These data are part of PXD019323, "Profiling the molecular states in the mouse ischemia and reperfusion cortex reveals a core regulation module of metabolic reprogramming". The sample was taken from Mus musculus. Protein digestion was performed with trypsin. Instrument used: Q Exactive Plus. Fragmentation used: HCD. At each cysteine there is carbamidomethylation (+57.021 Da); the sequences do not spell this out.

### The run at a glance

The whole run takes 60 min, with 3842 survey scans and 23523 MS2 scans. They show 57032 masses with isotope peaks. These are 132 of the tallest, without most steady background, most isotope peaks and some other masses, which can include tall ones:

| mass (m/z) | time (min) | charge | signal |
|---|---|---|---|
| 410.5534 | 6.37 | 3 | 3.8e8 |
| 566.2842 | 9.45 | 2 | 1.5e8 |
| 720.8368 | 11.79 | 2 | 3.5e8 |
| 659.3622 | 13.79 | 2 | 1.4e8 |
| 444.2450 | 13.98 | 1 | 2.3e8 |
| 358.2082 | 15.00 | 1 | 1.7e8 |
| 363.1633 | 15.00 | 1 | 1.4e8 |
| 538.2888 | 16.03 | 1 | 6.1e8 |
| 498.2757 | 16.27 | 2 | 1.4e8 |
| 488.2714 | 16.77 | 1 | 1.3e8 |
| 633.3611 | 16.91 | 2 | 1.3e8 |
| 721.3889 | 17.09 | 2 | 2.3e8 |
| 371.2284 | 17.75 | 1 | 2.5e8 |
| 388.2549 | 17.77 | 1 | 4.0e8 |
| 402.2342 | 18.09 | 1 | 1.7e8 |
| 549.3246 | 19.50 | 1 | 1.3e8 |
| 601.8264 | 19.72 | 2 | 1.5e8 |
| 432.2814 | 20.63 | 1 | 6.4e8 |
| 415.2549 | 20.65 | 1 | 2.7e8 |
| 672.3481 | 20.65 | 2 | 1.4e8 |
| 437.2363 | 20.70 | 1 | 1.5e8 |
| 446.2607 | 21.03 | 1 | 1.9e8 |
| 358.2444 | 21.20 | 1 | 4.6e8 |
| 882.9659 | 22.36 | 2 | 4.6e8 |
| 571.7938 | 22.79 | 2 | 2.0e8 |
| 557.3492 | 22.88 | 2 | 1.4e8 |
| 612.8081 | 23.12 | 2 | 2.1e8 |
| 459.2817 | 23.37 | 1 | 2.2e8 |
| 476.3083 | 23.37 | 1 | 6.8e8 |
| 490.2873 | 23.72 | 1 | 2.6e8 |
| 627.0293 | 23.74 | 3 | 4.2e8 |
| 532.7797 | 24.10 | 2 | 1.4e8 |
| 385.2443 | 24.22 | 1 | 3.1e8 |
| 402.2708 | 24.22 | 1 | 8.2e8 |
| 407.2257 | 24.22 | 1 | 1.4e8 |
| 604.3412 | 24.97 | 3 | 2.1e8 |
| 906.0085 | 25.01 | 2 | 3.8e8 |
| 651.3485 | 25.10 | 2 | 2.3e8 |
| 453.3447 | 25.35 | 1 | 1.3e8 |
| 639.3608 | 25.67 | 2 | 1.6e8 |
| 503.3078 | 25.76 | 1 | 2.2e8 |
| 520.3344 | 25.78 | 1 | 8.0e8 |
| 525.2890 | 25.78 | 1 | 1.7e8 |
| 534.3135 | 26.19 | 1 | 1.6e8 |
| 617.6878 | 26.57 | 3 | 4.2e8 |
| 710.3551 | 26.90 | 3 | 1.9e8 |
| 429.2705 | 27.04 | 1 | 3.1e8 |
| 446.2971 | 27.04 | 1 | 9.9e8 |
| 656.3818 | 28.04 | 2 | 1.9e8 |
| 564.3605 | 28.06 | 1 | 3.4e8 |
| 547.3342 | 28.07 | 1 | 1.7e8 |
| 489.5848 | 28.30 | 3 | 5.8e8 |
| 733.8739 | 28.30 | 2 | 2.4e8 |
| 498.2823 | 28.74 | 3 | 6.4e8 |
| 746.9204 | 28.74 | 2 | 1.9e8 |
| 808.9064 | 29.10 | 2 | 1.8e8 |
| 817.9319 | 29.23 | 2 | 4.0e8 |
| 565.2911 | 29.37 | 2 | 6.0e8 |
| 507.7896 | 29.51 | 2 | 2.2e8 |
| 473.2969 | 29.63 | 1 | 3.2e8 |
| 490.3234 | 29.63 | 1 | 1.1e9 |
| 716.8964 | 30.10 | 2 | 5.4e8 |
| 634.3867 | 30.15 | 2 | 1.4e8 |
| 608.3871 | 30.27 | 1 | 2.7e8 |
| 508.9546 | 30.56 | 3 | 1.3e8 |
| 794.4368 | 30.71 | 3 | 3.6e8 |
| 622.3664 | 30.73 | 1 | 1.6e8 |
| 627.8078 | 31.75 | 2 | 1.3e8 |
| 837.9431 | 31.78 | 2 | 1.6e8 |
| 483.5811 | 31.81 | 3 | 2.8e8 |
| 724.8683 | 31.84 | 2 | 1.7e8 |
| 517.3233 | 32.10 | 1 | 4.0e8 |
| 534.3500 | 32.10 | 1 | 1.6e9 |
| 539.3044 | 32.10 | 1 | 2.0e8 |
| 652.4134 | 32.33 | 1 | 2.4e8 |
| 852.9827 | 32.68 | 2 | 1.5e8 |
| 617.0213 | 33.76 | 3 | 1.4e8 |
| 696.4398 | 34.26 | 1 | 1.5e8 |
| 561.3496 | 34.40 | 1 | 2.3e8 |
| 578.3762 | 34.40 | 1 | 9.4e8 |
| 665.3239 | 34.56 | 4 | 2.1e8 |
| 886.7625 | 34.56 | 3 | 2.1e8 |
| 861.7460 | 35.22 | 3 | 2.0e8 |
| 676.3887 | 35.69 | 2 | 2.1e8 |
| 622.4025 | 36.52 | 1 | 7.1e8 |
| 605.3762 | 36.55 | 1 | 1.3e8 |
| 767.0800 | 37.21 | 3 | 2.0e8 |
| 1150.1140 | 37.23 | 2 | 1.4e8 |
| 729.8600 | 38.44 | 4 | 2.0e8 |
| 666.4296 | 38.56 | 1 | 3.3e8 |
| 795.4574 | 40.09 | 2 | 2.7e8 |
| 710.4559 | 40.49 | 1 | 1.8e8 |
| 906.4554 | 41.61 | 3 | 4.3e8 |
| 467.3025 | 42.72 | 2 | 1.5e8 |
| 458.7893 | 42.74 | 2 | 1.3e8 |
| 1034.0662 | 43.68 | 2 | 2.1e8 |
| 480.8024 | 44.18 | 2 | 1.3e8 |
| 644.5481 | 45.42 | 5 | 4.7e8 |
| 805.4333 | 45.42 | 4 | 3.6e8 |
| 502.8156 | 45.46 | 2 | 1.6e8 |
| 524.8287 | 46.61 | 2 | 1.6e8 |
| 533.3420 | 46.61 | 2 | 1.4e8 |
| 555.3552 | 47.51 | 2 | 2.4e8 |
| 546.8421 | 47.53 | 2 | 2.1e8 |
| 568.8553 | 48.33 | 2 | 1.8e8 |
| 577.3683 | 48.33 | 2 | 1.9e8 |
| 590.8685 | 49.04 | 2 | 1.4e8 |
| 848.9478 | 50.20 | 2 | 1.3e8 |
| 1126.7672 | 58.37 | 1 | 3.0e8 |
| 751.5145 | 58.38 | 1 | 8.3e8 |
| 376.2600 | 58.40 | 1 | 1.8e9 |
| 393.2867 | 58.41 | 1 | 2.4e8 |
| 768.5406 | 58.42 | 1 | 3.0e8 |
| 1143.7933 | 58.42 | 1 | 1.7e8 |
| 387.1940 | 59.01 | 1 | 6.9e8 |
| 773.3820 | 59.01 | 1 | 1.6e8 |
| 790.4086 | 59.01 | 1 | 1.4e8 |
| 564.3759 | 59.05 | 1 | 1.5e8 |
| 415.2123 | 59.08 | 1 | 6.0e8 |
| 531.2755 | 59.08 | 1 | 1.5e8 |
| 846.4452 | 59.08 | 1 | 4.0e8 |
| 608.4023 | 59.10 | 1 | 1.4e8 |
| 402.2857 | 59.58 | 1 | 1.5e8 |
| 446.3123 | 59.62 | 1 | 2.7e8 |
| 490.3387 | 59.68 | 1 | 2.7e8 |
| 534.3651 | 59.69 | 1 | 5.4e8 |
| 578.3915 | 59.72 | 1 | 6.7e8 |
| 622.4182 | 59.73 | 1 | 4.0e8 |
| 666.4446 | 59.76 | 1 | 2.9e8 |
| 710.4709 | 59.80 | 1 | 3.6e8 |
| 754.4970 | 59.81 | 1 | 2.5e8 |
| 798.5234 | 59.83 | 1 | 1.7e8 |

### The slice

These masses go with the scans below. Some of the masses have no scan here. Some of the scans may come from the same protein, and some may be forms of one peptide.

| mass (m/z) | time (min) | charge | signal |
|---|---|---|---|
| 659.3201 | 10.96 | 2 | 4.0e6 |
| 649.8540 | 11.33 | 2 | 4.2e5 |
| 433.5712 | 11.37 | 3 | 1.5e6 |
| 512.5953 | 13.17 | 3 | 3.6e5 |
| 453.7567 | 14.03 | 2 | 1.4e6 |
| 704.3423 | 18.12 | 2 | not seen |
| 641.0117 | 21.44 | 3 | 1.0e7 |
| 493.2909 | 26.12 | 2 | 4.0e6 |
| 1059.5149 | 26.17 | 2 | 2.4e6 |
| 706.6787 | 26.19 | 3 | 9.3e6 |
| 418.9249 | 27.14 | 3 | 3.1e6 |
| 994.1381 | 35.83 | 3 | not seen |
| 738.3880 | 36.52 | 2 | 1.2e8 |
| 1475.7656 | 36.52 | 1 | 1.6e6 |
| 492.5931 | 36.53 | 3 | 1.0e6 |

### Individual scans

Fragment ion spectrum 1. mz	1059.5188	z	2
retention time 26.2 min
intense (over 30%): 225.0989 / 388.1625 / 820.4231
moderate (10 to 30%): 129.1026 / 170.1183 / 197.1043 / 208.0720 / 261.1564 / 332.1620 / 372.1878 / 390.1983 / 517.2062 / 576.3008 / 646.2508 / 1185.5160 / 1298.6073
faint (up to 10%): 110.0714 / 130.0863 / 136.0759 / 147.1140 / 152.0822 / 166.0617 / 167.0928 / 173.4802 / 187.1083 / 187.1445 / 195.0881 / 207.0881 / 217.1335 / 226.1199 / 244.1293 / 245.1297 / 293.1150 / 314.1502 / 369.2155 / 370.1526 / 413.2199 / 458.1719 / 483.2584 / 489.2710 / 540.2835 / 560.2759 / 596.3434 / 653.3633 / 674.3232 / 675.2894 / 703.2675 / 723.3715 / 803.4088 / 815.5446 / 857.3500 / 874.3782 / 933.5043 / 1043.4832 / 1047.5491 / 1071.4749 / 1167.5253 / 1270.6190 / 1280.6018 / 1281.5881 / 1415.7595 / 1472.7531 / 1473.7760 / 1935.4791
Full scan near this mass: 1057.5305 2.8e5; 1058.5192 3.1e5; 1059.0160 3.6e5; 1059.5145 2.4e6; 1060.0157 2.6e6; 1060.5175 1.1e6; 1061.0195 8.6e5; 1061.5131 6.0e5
Labelled peaks:
  147.1140 y1 +K
  261.1564 y2 +N
  390.1983 y3 +E
  489.2710 y4 +V
  576.3008 y5 +S
  723.3715 y6 +F
  820.4231 y7 +P
  933.5043 y8 +L
  1047.5491 y9 +N
  1415.7595 y12 +PGK(+86.04)
  225.0989 b2 +SH
  388.1625 b3 +Y
  517.2062 b4 +E
  646.2508 b5 +E
  703.2675 b6 +G
  857.3500 b8 +PG
  1071.4749 b9 +K(+86.04)
  1185.5160 b10 +N
  1298.6073 b11 +L
  129.1026 y1-H2O
  130.0863 y1-NH3
  244.1293 y2-NH3
  372.1878 y3-H2O
  803.4088 y7-NH3
  207.0881 b2-H2O
  370.1526 b3-H2O
  1167.5253 b10-H2O
  1280.6018 b11-H2O
  1281.5881 b11-NH3
  197.1043 a2
  1043.4832 a9
  1270.6190 a11
  187.1083 internal SV
  217.1335 internal PF-CO
  245.1297 internal PF
  293.1150 internal YE
  314.1502 internal PFS-H2O
  332.1620 internal PFS
  369.2155 internal PGK(+86.04)
  483.2584 internal PGK(+86.04)N
  560.2759 internal PFSVE
  596.3434 internal PGK(+86.04)NL
  110.0714 imm(H)
  136.0759 imm(Y)
Putative peptide: SHYEEGPGK(+86.04)NLPFSVENK
Probability correct: 0.90
Also possible: nothing close
Protein: Cytochrome c oxidase subunit 7C, mitochondrial (Cox7c, P17665)

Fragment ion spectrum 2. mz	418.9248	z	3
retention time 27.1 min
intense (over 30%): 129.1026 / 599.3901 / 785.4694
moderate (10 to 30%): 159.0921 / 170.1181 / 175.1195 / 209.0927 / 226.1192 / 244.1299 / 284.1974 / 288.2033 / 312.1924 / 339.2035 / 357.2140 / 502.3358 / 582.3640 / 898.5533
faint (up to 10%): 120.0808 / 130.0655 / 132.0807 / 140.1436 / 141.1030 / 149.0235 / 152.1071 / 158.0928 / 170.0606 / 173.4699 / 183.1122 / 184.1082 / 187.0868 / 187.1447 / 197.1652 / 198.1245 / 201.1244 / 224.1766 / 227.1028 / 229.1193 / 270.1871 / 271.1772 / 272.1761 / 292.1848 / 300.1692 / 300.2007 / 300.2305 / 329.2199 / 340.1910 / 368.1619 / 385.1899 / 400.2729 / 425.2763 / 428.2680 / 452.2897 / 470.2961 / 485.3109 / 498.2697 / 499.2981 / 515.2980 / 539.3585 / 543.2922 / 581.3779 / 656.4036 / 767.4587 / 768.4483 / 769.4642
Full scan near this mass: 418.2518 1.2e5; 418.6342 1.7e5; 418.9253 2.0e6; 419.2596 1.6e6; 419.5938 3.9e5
Labelled peaks:
  175.1195 y1 +R
  288.2033 y2 +L
  502.3358 y3 +K(+86.04)
  599.3901 y4 +P
  300.2007 y4++
  785.4694 y5 +W
  898.5533 y6 +I
  229.1193 b2 +ID
  357.2140 b3 +K
  470.2961 b4 +I
  158.0928 y1-NH3
  271.1772 y2-NH3
  485.3109 y3-NH3
  581.3779 y4-H2O
  582.3640 y4-NH3
  768.4483 y5-NH3
  339.2035 b3-H2O
  340.1910 b3-NH3
  452.2897 b4-H2O
  201.1244 a2
  329.2199 a3
  244.1299 internal DK
  272.1761 internal IW-CO
  284.1974 internal PK(+86.04)-CO
  300.1692 internal IW
  312.1924 internal PK(+86.04)
  425.2763 internal PK(+86.04)L
  428.2680 internal KIW
  498.2697 internal WPK(+86.04)
  543.2922 internal DKIW
  159.0921 imm(W)
Putative peptide: IDKIWPK(+86.04)LR
Probability correct: 0.45
Also possible: LDKIWPK(+86.04)LR - 0.45
The I/L forms fit the peaks equally well.
Protein: Plasma membrane calcium-transporting ATPase 2 (Atp2b2, Q9R0K7) (or a close relative)

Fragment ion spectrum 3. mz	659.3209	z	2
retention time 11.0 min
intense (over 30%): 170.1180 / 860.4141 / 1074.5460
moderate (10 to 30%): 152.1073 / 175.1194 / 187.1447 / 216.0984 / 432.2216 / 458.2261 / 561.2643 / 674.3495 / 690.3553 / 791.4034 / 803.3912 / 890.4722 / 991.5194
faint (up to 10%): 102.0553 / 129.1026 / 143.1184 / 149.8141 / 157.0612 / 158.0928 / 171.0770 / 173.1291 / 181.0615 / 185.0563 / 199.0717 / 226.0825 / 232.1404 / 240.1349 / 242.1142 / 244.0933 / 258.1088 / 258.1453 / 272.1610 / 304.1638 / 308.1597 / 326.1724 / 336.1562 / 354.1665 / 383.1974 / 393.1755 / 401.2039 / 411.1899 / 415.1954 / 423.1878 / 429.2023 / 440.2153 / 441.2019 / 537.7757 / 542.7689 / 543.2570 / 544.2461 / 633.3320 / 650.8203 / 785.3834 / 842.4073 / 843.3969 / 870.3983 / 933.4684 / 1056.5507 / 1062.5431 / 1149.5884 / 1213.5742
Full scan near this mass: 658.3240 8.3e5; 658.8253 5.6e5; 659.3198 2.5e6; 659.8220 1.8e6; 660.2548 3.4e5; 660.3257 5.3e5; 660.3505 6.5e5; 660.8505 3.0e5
Labelled peaks:
  175.1194 y1 +R
  304.1638 y2 +E
  432.2216 y3 +Q
  561.2643 y4 +E
  674.3495 y5 +I
  803.3912 y6 +E
  860.4141 y7 +G
  1074.5460 y8 +K(+86.04)
  537.7757 y8++
  244.0933 b2 +NE
  458.2261 b3 +K(+86.04)
  158.0928 y1-NH3
  415.1954 y3-NH3
  543.2570 y4-H2O
  785.3834 y6-H2O
  842.4073 y7-H2O
  226.0825 b2-H2O
  440.2153 b3-H2O
  441.2019 b3-NH3
  216.0984 a2
  258.1088 internal EQ
  272.1610 internal K(+86.04)G
  401.2039 internal EK(+86.04)G
  429.2023 internal GEIE
  102.0553 imm(E)
Putative peptide: NEK(+86.04)GEIEQER
Probability correct: 0.90
Also possible: nothing close
Protein: Plasma membrane calcium-transporting ATPase 2 (Atp2b2, Q9R0K7) (or a close relative)

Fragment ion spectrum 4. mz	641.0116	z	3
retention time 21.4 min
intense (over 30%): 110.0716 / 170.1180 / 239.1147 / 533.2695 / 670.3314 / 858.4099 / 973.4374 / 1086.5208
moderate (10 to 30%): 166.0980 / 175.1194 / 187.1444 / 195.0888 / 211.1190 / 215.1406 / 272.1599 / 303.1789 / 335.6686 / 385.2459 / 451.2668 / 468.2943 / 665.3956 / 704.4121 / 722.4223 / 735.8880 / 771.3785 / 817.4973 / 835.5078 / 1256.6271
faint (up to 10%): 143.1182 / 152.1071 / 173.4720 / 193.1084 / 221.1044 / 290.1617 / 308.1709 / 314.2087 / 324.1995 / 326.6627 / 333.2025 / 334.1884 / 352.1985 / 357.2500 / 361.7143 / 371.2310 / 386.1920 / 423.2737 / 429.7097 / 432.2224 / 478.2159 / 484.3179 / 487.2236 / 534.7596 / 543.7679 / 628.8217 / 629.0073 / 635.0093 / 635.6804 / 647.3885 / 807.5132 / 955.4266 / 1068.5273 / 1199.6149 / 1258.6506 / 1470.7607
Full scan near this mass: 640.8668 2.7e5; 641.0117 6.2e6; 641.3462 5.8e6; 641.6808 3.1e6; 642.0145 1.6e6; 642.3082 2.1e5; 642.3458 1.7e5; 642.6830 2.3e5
Labelled peaks:
  175.1194 y1 +R
  303.1789 y2 +Q
  432.2224 y3 +E
  533.2695 y4 +T
  670.3314 y5 +H
  335.6686 y5++
  771.3785 y6 +T
  386.1920 y6++
  858.4099 y7 +S
  429.7097 y7++
  973.4374 y8 +D
  487.2236 y8++
  1086.5208 y9 +I
  543.7679 y9++
  1199.6149 y10 +I
  1256.6271 y11 +G
  628.8217 y11++
  1470.7607 y12 +K(+86.04)
  735.8880 y12++
  239.1147 b2 +HT
  352.1985 b3 +L
  451.2668 b4 +V
  665.3956 b5 +K(+86.04)
  333.2025 b5++
  722.4223 b6 +G
  361.7143 b6++
  835.5078 b7 +I
  326.6627 y5-H2O++
  955.4266 y8-H2O
  478.2159 y8-H2O++
  534.7596 y9-H2O++
  221.1044 b2-H2O
  334.1884 b3-H2O
  647.3885 b5-H2O
  704.4121 b6-H2O
  817.4973 b7-H2O
  211.1190 a2
  423.2737 a4
  807.5132 a7
  635.0093 precursor-H2O+++
  187.1444 internal TL-CO
  215.1406 internal TL
  272.1599 internal K(+86.04)G
  314.2087 internal VK(+86.04)
  371.2310 internal VK(+86.04)G
  385.2459 internal K(+86.04)GI
  484.3179 internal LVK(+86.04)G
  110.0716 imm(H)
Putative peptide: HTLVK(+86.04)GIIDSTHTEQR
Probability correct: 0.90
Also possible: nothing close
Protein: Plasma membrane calcium-transporting ATPase 2 (Atp2b2, Q9R0K7)

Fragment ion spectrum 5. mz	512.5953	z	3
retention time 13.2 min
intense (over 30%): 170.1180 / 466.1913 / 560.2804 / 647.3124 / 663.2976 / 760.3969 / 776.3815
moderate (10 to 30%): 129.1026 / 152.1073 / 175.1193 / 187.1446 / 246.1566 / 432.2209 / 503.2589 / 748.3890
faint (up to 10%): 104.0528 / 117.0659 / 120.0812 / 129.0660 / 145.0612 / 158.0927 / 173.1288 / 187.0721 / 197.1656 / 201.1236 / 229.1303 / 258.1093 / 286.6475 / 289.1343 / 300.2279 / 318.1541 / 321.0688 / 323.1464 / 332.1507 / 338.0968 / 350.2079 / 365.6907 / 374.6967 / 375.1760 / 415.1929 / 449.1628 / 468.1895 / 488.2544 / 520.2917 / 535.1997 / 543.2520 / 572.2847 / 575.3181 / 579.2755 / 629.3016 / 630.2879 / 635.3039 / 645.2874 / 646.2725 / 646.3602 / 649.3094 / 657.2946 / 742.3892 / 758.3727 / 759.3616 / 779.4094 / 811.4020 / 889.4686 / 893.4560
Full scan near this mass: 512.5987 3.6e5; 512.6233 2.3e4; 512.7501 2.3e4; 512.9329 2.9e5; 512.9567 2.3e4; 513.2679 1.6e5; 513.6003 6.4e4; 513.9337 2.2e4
Labelled peaks:
  175.1193 y1 +R
  246.1566 y2 +A
  432.2209 y4 +GE
  503.2589 y5 +A
  560.2804 y6 +G
  647.3124 y7 +S
  760.3969 y8 +L
  289.1343 b2 +KC
  449.1628 b3 +C
  663.2976 b4 +K(+86.04)
  332.1507 b4++
  776.3815 b5 +I
  889.4686 b6 +L
  158.0927 y1-NH3
  229.1303 y2-NH3
  415.1929 y4-NH3
  543.2520 y6-NH3
  629.3016 y7-H2O
  630.2879 y7-NH3
  742.3892 y8-H2O
  645.2874 b4-H2O
  646.2725 b4-NH3
  323.1464 b4-H2O++
  758.3727 b5-H2O
  759.3616 b5-NH3
  572.2847 b10-H2O++
  635.3039 a4
  748.3890 a5
  117.0659 internal SG-CO
  129.0660 internal GA
  145.0612 internal SG
  173.1288 internal LS-CO
  187.0721 internal GE
  201.1236 internal LS
  258.1093 internal AGE
  321.0688 internal CC
  488.2544 internal CK(+86.04)I
  535.1997 internal CCK(+86.04)
Putative peptide: KCCK(+86.04)ILSGAGEAR
Probability correct: 0.90
Also possible: nothing close
Protein: Plasma membrane calcium-transporting ATPase 2 (Atp2b2, Q9R0K7)

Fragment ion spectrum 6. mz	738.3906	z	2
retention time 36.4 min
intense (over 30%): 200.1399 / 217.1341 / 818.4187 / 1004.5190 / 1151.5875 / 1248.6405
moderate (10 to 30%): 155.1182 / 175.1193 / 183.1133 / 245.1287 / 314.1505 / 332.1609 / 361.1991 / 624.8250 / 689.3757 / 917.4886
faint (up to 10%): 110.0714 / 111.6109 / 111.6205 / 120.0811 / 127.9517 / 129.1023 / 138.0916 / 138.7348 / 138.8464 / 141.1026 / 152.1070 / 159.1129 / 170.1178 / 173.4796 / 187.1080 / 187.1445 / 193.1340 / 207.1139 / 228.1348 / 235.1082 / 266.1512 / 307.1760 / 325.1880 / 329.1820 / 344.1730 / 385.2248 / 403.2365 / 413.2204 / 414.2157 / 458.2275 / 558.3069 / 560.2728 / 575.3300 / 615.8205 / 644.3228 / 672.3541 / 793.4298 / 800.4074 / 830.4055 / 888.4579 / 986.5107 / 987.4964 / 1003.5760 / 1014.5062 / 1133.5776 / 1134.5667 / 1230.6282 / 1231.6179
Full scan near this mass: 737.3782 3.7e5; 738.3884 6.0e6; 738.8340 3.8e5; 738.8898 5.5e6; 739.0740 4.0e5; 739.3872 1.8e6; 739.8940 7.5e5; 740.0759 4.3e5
Labelled peaks:
  175.1193 y1 +R
  361.1991 y2 +W
  575.3300 y3 +K(+86.04)
  689.3757 y4 +N
  818.4187 y5 +E
  917.4886 y6 +V
  1004.5190 y7 +S
  1151.5875 y8 +F
  1248.6405 y9 +P
  624.8250 y9++
  228.1348 b2 +NL
  325.1880 b3 +P
  344.1730 y2-NH3
  558.3069 y3-NH3
  672.3541 y4-NH3
  800.4074 y5-H2O
  986.5107 y7-H2O
  987.4964 y7-NH3
  1133.5776 y8-H2O
  1134.5667 y8-NH3
  1230.6282 y9-H2O
  1231.6179 y9-NH3
  615.8205 y9-H2O++
  307.1760 b3-H2O
  200.1399 a2
  159.1129 internal SV-CO
  187.1080 internal SV
  207.1139 internal FS-CO
  217.1341 internal PF-CO
  235.1082 internal FS
  245.1287 internal PF
  314.1505 internal PFS-H2O
  329.1820 internal NK(+86.04)
  332.1609 internal PFS
  458.2275 internal ENK(+86.04)
  560.2728 internal PFSVE
  120.0811 imm(F)
Putative peptide: NLPFSVENK(+86.04)WR
Probability correct: 0.90
Also possible: nothing close
Protein: Cytochrome c oxidase subunit 7C, mitochondrial (Cox7c, P17665)

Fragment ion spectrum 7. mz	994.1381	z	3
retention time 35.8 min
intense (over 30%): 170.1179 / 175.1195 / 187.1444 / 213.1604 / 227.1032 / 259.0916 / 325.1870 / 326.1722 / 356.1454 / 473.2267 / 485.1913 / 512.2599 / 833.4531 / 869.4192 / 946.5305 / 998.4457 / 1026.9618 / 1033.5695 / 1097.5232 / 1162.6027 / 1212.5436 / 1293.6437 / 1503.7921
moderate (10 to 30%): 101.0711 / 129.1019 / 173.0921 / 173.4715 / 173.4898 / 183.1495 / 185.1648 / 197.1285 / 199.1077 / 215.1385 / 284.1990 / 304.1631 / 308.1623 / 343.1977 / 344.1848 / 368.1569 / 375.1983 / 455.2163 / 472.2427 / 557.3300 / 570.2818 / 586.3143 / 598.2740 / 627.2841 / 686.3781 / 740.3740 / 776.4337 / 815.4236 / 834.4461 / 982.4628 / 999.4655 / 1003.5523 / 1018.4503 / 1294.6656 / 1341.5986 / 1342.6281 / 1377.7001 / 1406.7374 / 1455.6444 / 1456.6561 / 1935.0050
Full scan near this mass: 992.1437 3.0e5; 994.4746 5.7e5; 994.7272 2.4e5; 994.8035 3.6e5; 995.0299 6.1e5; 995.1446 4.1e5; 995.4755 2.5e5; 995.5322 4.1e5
Labelled peaks:
  175.1195 y1 +R
  304.1631 y2 +E
  375.1983 y3 +A
  512.2599 y4 +H
  627.2841 y5 +D
  740.3740 y6 +I
  869.4192 y7 +E
  998.4457 y8 +E
  1097.5232 y9 +V
  1212.5436 y10 +D
  1341.5986 y11 +E
  1455.6444 y12 +N
  1026.9618 y17++
  215.1385 b2 +LT
  343.1977 b3 +Q
  557.3300 b4 +K(+86.04)
  686.3781 b5 +E
  815.4236 b6 +E
  598.2740 y10-NH3++
  1018.4503 y17-NH3++
  197.1285 b2-H2O
  325.1870 b3-H2O
  326.1722 b3-NH3
  187.1444 a2
  356.1454 internal PEE
  455.2163 internal K(+86.04)EE-H2O
  472.2427 internal QK(+86.04)E
  473.2267 internal K(+86.04)EE
  485.1913 internal PEEE
  586.3143 internal K(+86.04)EEI
  101.0711 imm(Q)
  1456.6561 y12 iso1
Putative peptide: LTQK(+86.04)EEIPEEELNEDVEEIDHAER
Probability correct: 0.90
Also possible: nothing close
Protein: Plasma membrane calcium-transporting ATPase 2 (Atp2b2, Q9R0K7)

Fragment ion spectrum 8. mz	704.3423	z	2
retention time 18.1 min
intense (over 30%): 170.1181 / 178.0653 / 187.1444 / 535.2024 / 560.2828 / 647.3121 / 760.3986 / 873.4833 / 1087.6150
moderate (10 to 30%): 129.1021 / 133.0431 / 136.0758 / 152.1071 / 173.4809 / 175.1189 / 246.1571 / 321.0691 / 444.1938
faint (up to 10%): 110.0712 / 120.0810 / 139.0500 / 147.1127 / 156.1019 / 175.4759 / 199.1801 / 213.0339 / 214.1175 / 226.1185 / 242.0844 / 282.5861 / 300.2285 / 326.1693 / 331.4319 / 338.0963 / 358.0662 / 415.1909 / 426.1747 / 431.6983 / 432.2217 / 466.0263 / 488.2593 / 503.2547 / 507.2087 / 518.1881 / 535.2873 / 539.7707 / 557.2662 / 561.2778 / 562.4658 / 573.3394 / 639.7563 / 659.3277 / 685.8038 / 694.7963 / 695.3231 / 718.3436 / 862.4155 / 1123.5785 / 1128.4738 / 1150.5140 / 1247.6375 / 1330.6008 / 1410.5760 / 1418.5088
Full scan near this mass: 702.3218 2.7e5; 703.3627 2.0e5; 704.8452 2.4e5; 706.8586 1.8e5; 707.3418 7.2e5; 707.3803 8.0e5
Compared with scan 5, the neutral mass is about 128.09 Da lighter. Recurring here: that scan's y1, y2, y4, y5, y6, y7 and y8. Shifted by that mass: that scan's b3 to 321.0691 (b2 here), b4 to 535.2024 (b3 here).
Labelled peaks:
  175.1189 y1 +R
  246.1571 y2 +A
  432.2217 y4 +GE
  503.2547 y5 +A
  560.2828 y6 +G
  647.3121 y7 +S
  760.3986 y8 +L
  873.4833 y9 +I
  1087.6150 y10 +K(+86.04)
  1247.6375 y11 +C
  321.0691 b2 +CC
  535.2024 b3 +K(+86.04)
  415.1909 y4-NH3
  133.0431 a1
  507.2087 a3
  488.2593 internal CK(+86.04)I
Putative peptide: CCK(+86.04)ILSGAGEAR
Probability correct: 0.90
Also possible: nothing close
Protein: Plasma membrane calcium-transporting ATPase 2 (Atp2b2, Q9R0K7)

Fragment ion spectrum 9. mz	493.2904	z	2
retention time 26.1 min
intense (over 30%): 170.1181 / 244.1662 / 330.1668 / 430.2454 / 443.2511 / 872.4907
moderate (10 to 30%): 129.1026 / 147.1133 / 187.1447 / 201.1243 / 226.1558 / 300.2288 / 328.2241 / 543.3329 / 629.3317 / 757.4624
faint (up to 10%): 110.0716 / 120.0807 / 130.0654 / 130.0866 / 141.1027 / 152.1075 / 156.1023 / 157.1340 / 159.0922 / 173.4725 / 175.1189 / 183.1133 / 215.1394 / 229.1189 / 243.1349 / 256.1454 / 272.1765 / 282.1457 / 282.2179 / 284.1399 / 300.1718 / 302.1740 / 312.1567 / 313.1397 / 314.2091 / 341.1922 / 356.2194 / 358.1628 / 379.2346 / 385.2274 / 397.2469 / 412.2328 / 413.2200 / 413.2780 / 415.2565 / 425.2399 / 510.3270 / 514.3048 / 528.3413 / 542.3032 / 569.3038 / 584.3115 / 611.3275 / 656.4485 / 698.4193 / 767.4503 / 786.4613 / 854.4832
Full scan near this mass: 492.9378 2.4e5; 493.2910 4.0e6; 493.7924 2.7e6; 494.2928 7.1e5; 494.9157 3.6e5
Labelled peaks:
  147.1133 y1 +K
  244.1662 y2 +P
  430.2454 y3 +W
  543.3329 y4 +I
  757.4624 y5 +K(+86.04)
  379.2346 y5++
  872.4907 y6 +D
  229.1189 b2 +ID
  443.2511 b3 +K(+86.04)
  129.1026 y1-H2O
  130.0866 y1-NH3
  226.1558 y2-H2O
  412.2328 y3-H2O
  413.2200 y3-NH3
  854.4832 y6-H2O
  425.2399 b3-H2O
  201.1243 a2
  415.2565 a3
  256.1454 internal WP-CO
  272.1765 internal IW-CO
  284.1399 internal WP
  300.1718 internal IW
  300.2288 internal K(+86.04)I-CO
  302.1740 internal DK(+86.04)-CO
  328.2241 internal K(+86.04)I
  330.1668 internal DK(+86.04)
  514.3048 internal K(+86.04)IW
  629.3317 internal DK(+86.04)IW
  159.0922 imm(W)
Putative peptide: IDK(+86.04)IWPK
Probability correct: 0.45
Also possible: LDK(+86.04)IWPK - 0.45
The I/L forms fit the peaks equally well.
Protein: Plasma membrane calcium-transporting ATPase 2 (Atp2b2, Q9R0K7) (or a close relative)

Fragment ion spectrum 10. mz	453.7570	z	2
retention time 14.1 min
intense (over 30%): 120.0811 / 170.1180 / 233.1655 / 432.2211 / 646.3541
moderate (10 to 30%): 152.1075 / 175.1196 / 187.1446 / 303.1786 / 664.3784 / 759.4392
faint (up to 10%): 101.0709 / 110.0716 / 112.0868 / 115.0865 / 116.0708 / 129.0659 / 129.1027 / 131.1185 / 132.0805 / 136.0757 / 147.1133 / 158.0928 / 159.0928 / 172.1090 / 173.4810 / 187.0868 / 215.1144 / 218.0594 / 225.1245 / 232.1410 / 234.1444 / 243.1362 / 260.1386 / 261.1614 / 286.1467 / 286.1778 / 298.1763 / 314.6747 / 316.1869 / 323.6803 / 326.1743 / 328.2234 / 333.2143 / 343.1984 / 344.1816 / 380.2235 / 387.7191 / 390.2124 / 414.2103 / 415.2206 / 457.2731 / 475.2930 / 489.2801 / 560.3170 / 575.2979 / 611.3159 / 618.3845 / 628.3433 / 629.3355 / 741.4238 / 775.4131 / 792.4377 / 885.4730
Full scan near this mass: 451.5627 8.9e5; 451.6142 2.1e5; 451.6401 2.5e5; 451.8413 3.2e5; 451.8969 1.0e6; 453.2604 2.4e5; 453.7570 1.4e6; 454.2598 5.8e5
Labelled peaks:
  175.1196 y1 +R
  232.1410 y2 +G
  303.1786 y3 +A
  432.2211 y4 +E
  646.3541 y5 +K(+86.04)
  323.6803 y5++
  759.4392 y6 +L
  380.2235 y6++
  261.1614 b2 +FL
  475.2930 b3 +K(+86.04)
  158.0928 y1-NH3
  215.1144 y2-NH3
  414.2103 y4-H2O
  628.3433 y5-H2O
  314.6747 y5-H2O++
  741.4238 y6-H2O
  233.1655 a2
  101.0709 internal AG-CO
  129.0659 internal AG
  316.1869 internal K(+86.04)E-CO
  326.1743 internal K(+86.04)E-H2O
  328.2234 internal LK(+86.04)
  344.1816 internal K(+86.04)E
  415.2206 internal K(+86.04)EA
  112.0868 imm(R-NH3)
  120.0811 imm(F)
Putative peptide: FLK(+86.04)EAGR
Probability correct: 0.90
Also possible: nothing close
Protein: Plasma membrane calcium-transporting ATPase 2 (Atp2b2, Q9R0K7)

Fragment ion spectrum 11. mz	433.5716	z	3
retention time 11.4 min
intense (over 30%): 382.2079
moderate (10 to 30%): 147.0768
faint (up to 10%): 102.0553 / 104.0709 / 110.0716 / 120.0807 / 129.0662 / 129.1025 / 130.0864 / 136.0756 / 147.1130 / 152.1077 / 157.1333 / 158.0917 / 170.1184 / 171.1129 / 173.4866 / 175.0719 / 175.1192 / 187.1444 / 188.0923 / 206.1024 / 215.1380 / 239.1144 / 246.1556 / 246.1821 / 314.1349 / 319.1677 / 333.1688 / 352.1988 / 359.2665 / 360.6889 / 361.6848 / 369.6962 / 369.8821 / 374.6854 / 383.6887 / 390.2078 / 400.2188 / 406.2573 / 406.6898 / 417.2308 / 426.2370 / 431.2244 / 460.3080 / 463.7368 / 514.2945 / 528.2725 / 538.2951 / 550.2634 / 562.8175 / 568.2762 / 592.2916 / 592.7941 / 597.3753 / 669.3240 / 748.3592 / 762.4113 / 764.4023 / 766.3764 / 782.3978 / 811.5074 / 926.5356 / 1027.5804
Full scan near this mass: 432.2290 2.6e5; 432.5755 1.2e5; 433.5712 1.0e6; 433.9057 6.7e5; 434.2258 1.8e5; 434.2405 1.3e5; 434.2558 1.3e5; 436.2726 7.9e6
Labelled peaks:
  147.1130 y1 +K
  246.1821 y2 +V
  359.2665 y3 +L
  597.3753 y5 +HT
  811.5074 y6 +K(+86.04)
  406.2573 y6++
  926.5356 y7 +D
  1027.5804 y8 +T
  514.2945 y8++
  562.8175 y9++ +P
  175.0719 b2 +SS
  129.1025 y1-H2O
  130.0864 y1-NH3
  147.0768 a2
  314.1349 internal PTD
  352.1988 internal HTL
  568.2762 internal TDK(+86.04)H
  766.3764 internal PTDK(+86.04)HT
  110.0716 imm(H)
Putative peptide: SSPTDK(+86.04)HTLVK
Probability correct: 0.90
Also possible: nothing close
Protein: Plasma membrane calcium-transporting ATPase 2 (Atp2b2, Q9R0K7) (or a close relative)

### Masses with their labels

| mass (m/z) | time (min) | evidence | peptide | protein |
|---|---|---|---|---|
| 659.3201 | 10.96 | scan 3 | NEK(+86.04)GEIEQER | Atp2b2 (or a close relative) |
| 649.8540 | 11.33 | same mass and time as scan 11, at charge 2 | SSPTDK(+86.04)HTLVK | Atp2b2 (or a close relative) |
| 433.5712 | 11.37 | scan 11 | SSPTDK(+86.04)HTLVK | Atp2b2 (or a close relative) |
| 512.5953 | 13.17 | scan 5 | KCCK(+86.04)ILSGAGEAR | Atp2b2 |
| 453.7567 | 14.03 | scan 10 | FLK(+86.04)EAGR | Atp2b2 |
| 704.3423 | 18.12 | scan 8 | CCK(+86.04)ILSGAGEAR | Atp2b2 |
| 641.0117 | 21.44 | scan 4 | HTLVK(+86.04)GIIDSTHTEQR | Atp2b2 |
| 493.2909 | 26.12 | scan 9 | IDK(+86.04)IWPK (I or L uncertain) | Atp2b2 (or a close relative) |
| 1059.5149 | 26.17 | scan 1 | SHYEEGPGK(+86.04)NLPFSVENK | Cox7c |
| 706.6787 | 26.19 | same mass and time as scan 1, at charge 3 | SHYEEGPGK(+86.04)NLPFSVENK | Cox7c |
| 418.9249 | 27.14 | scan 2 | IDKIWPK(+86.04)LR (I or L uncertain) | Atp2b2 (or a close relative) |
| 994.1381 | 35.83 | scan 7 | LTQK(+86.04)EEIPEEELNEDVEEIDHAER | Atp2b2 |
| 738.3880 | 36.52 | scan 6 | NLPFSVENK(+86.04)WR | Cox7c |
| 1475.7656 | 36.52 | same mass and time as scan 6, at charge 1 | NLPFSVENK(+86.04)WR | Cox7c |
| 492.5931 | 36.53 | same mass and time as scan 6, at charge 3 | NLPFSVENK(+86.04)WR | Cox7c |

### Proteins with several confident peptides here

- Scans 1 and 6: 2 peptides of Cytochrome c oxidase subunit 7C, mitochondrial (Cox7c, P17665). These scans cover residues 17-36 of its 63 residues.
- Scans 2, 3, 4, 5, 7, 8, 9, 10 and 11: 9 peptides of Plasma membrane calcium-transporting ATPase 2 (Atp2b2, Q9R0K7). These scans cover residues 589-601, 723-741, 746-767 and 1046-1076 of its 1198 residues. 4 of the peptides could also come from a close relative.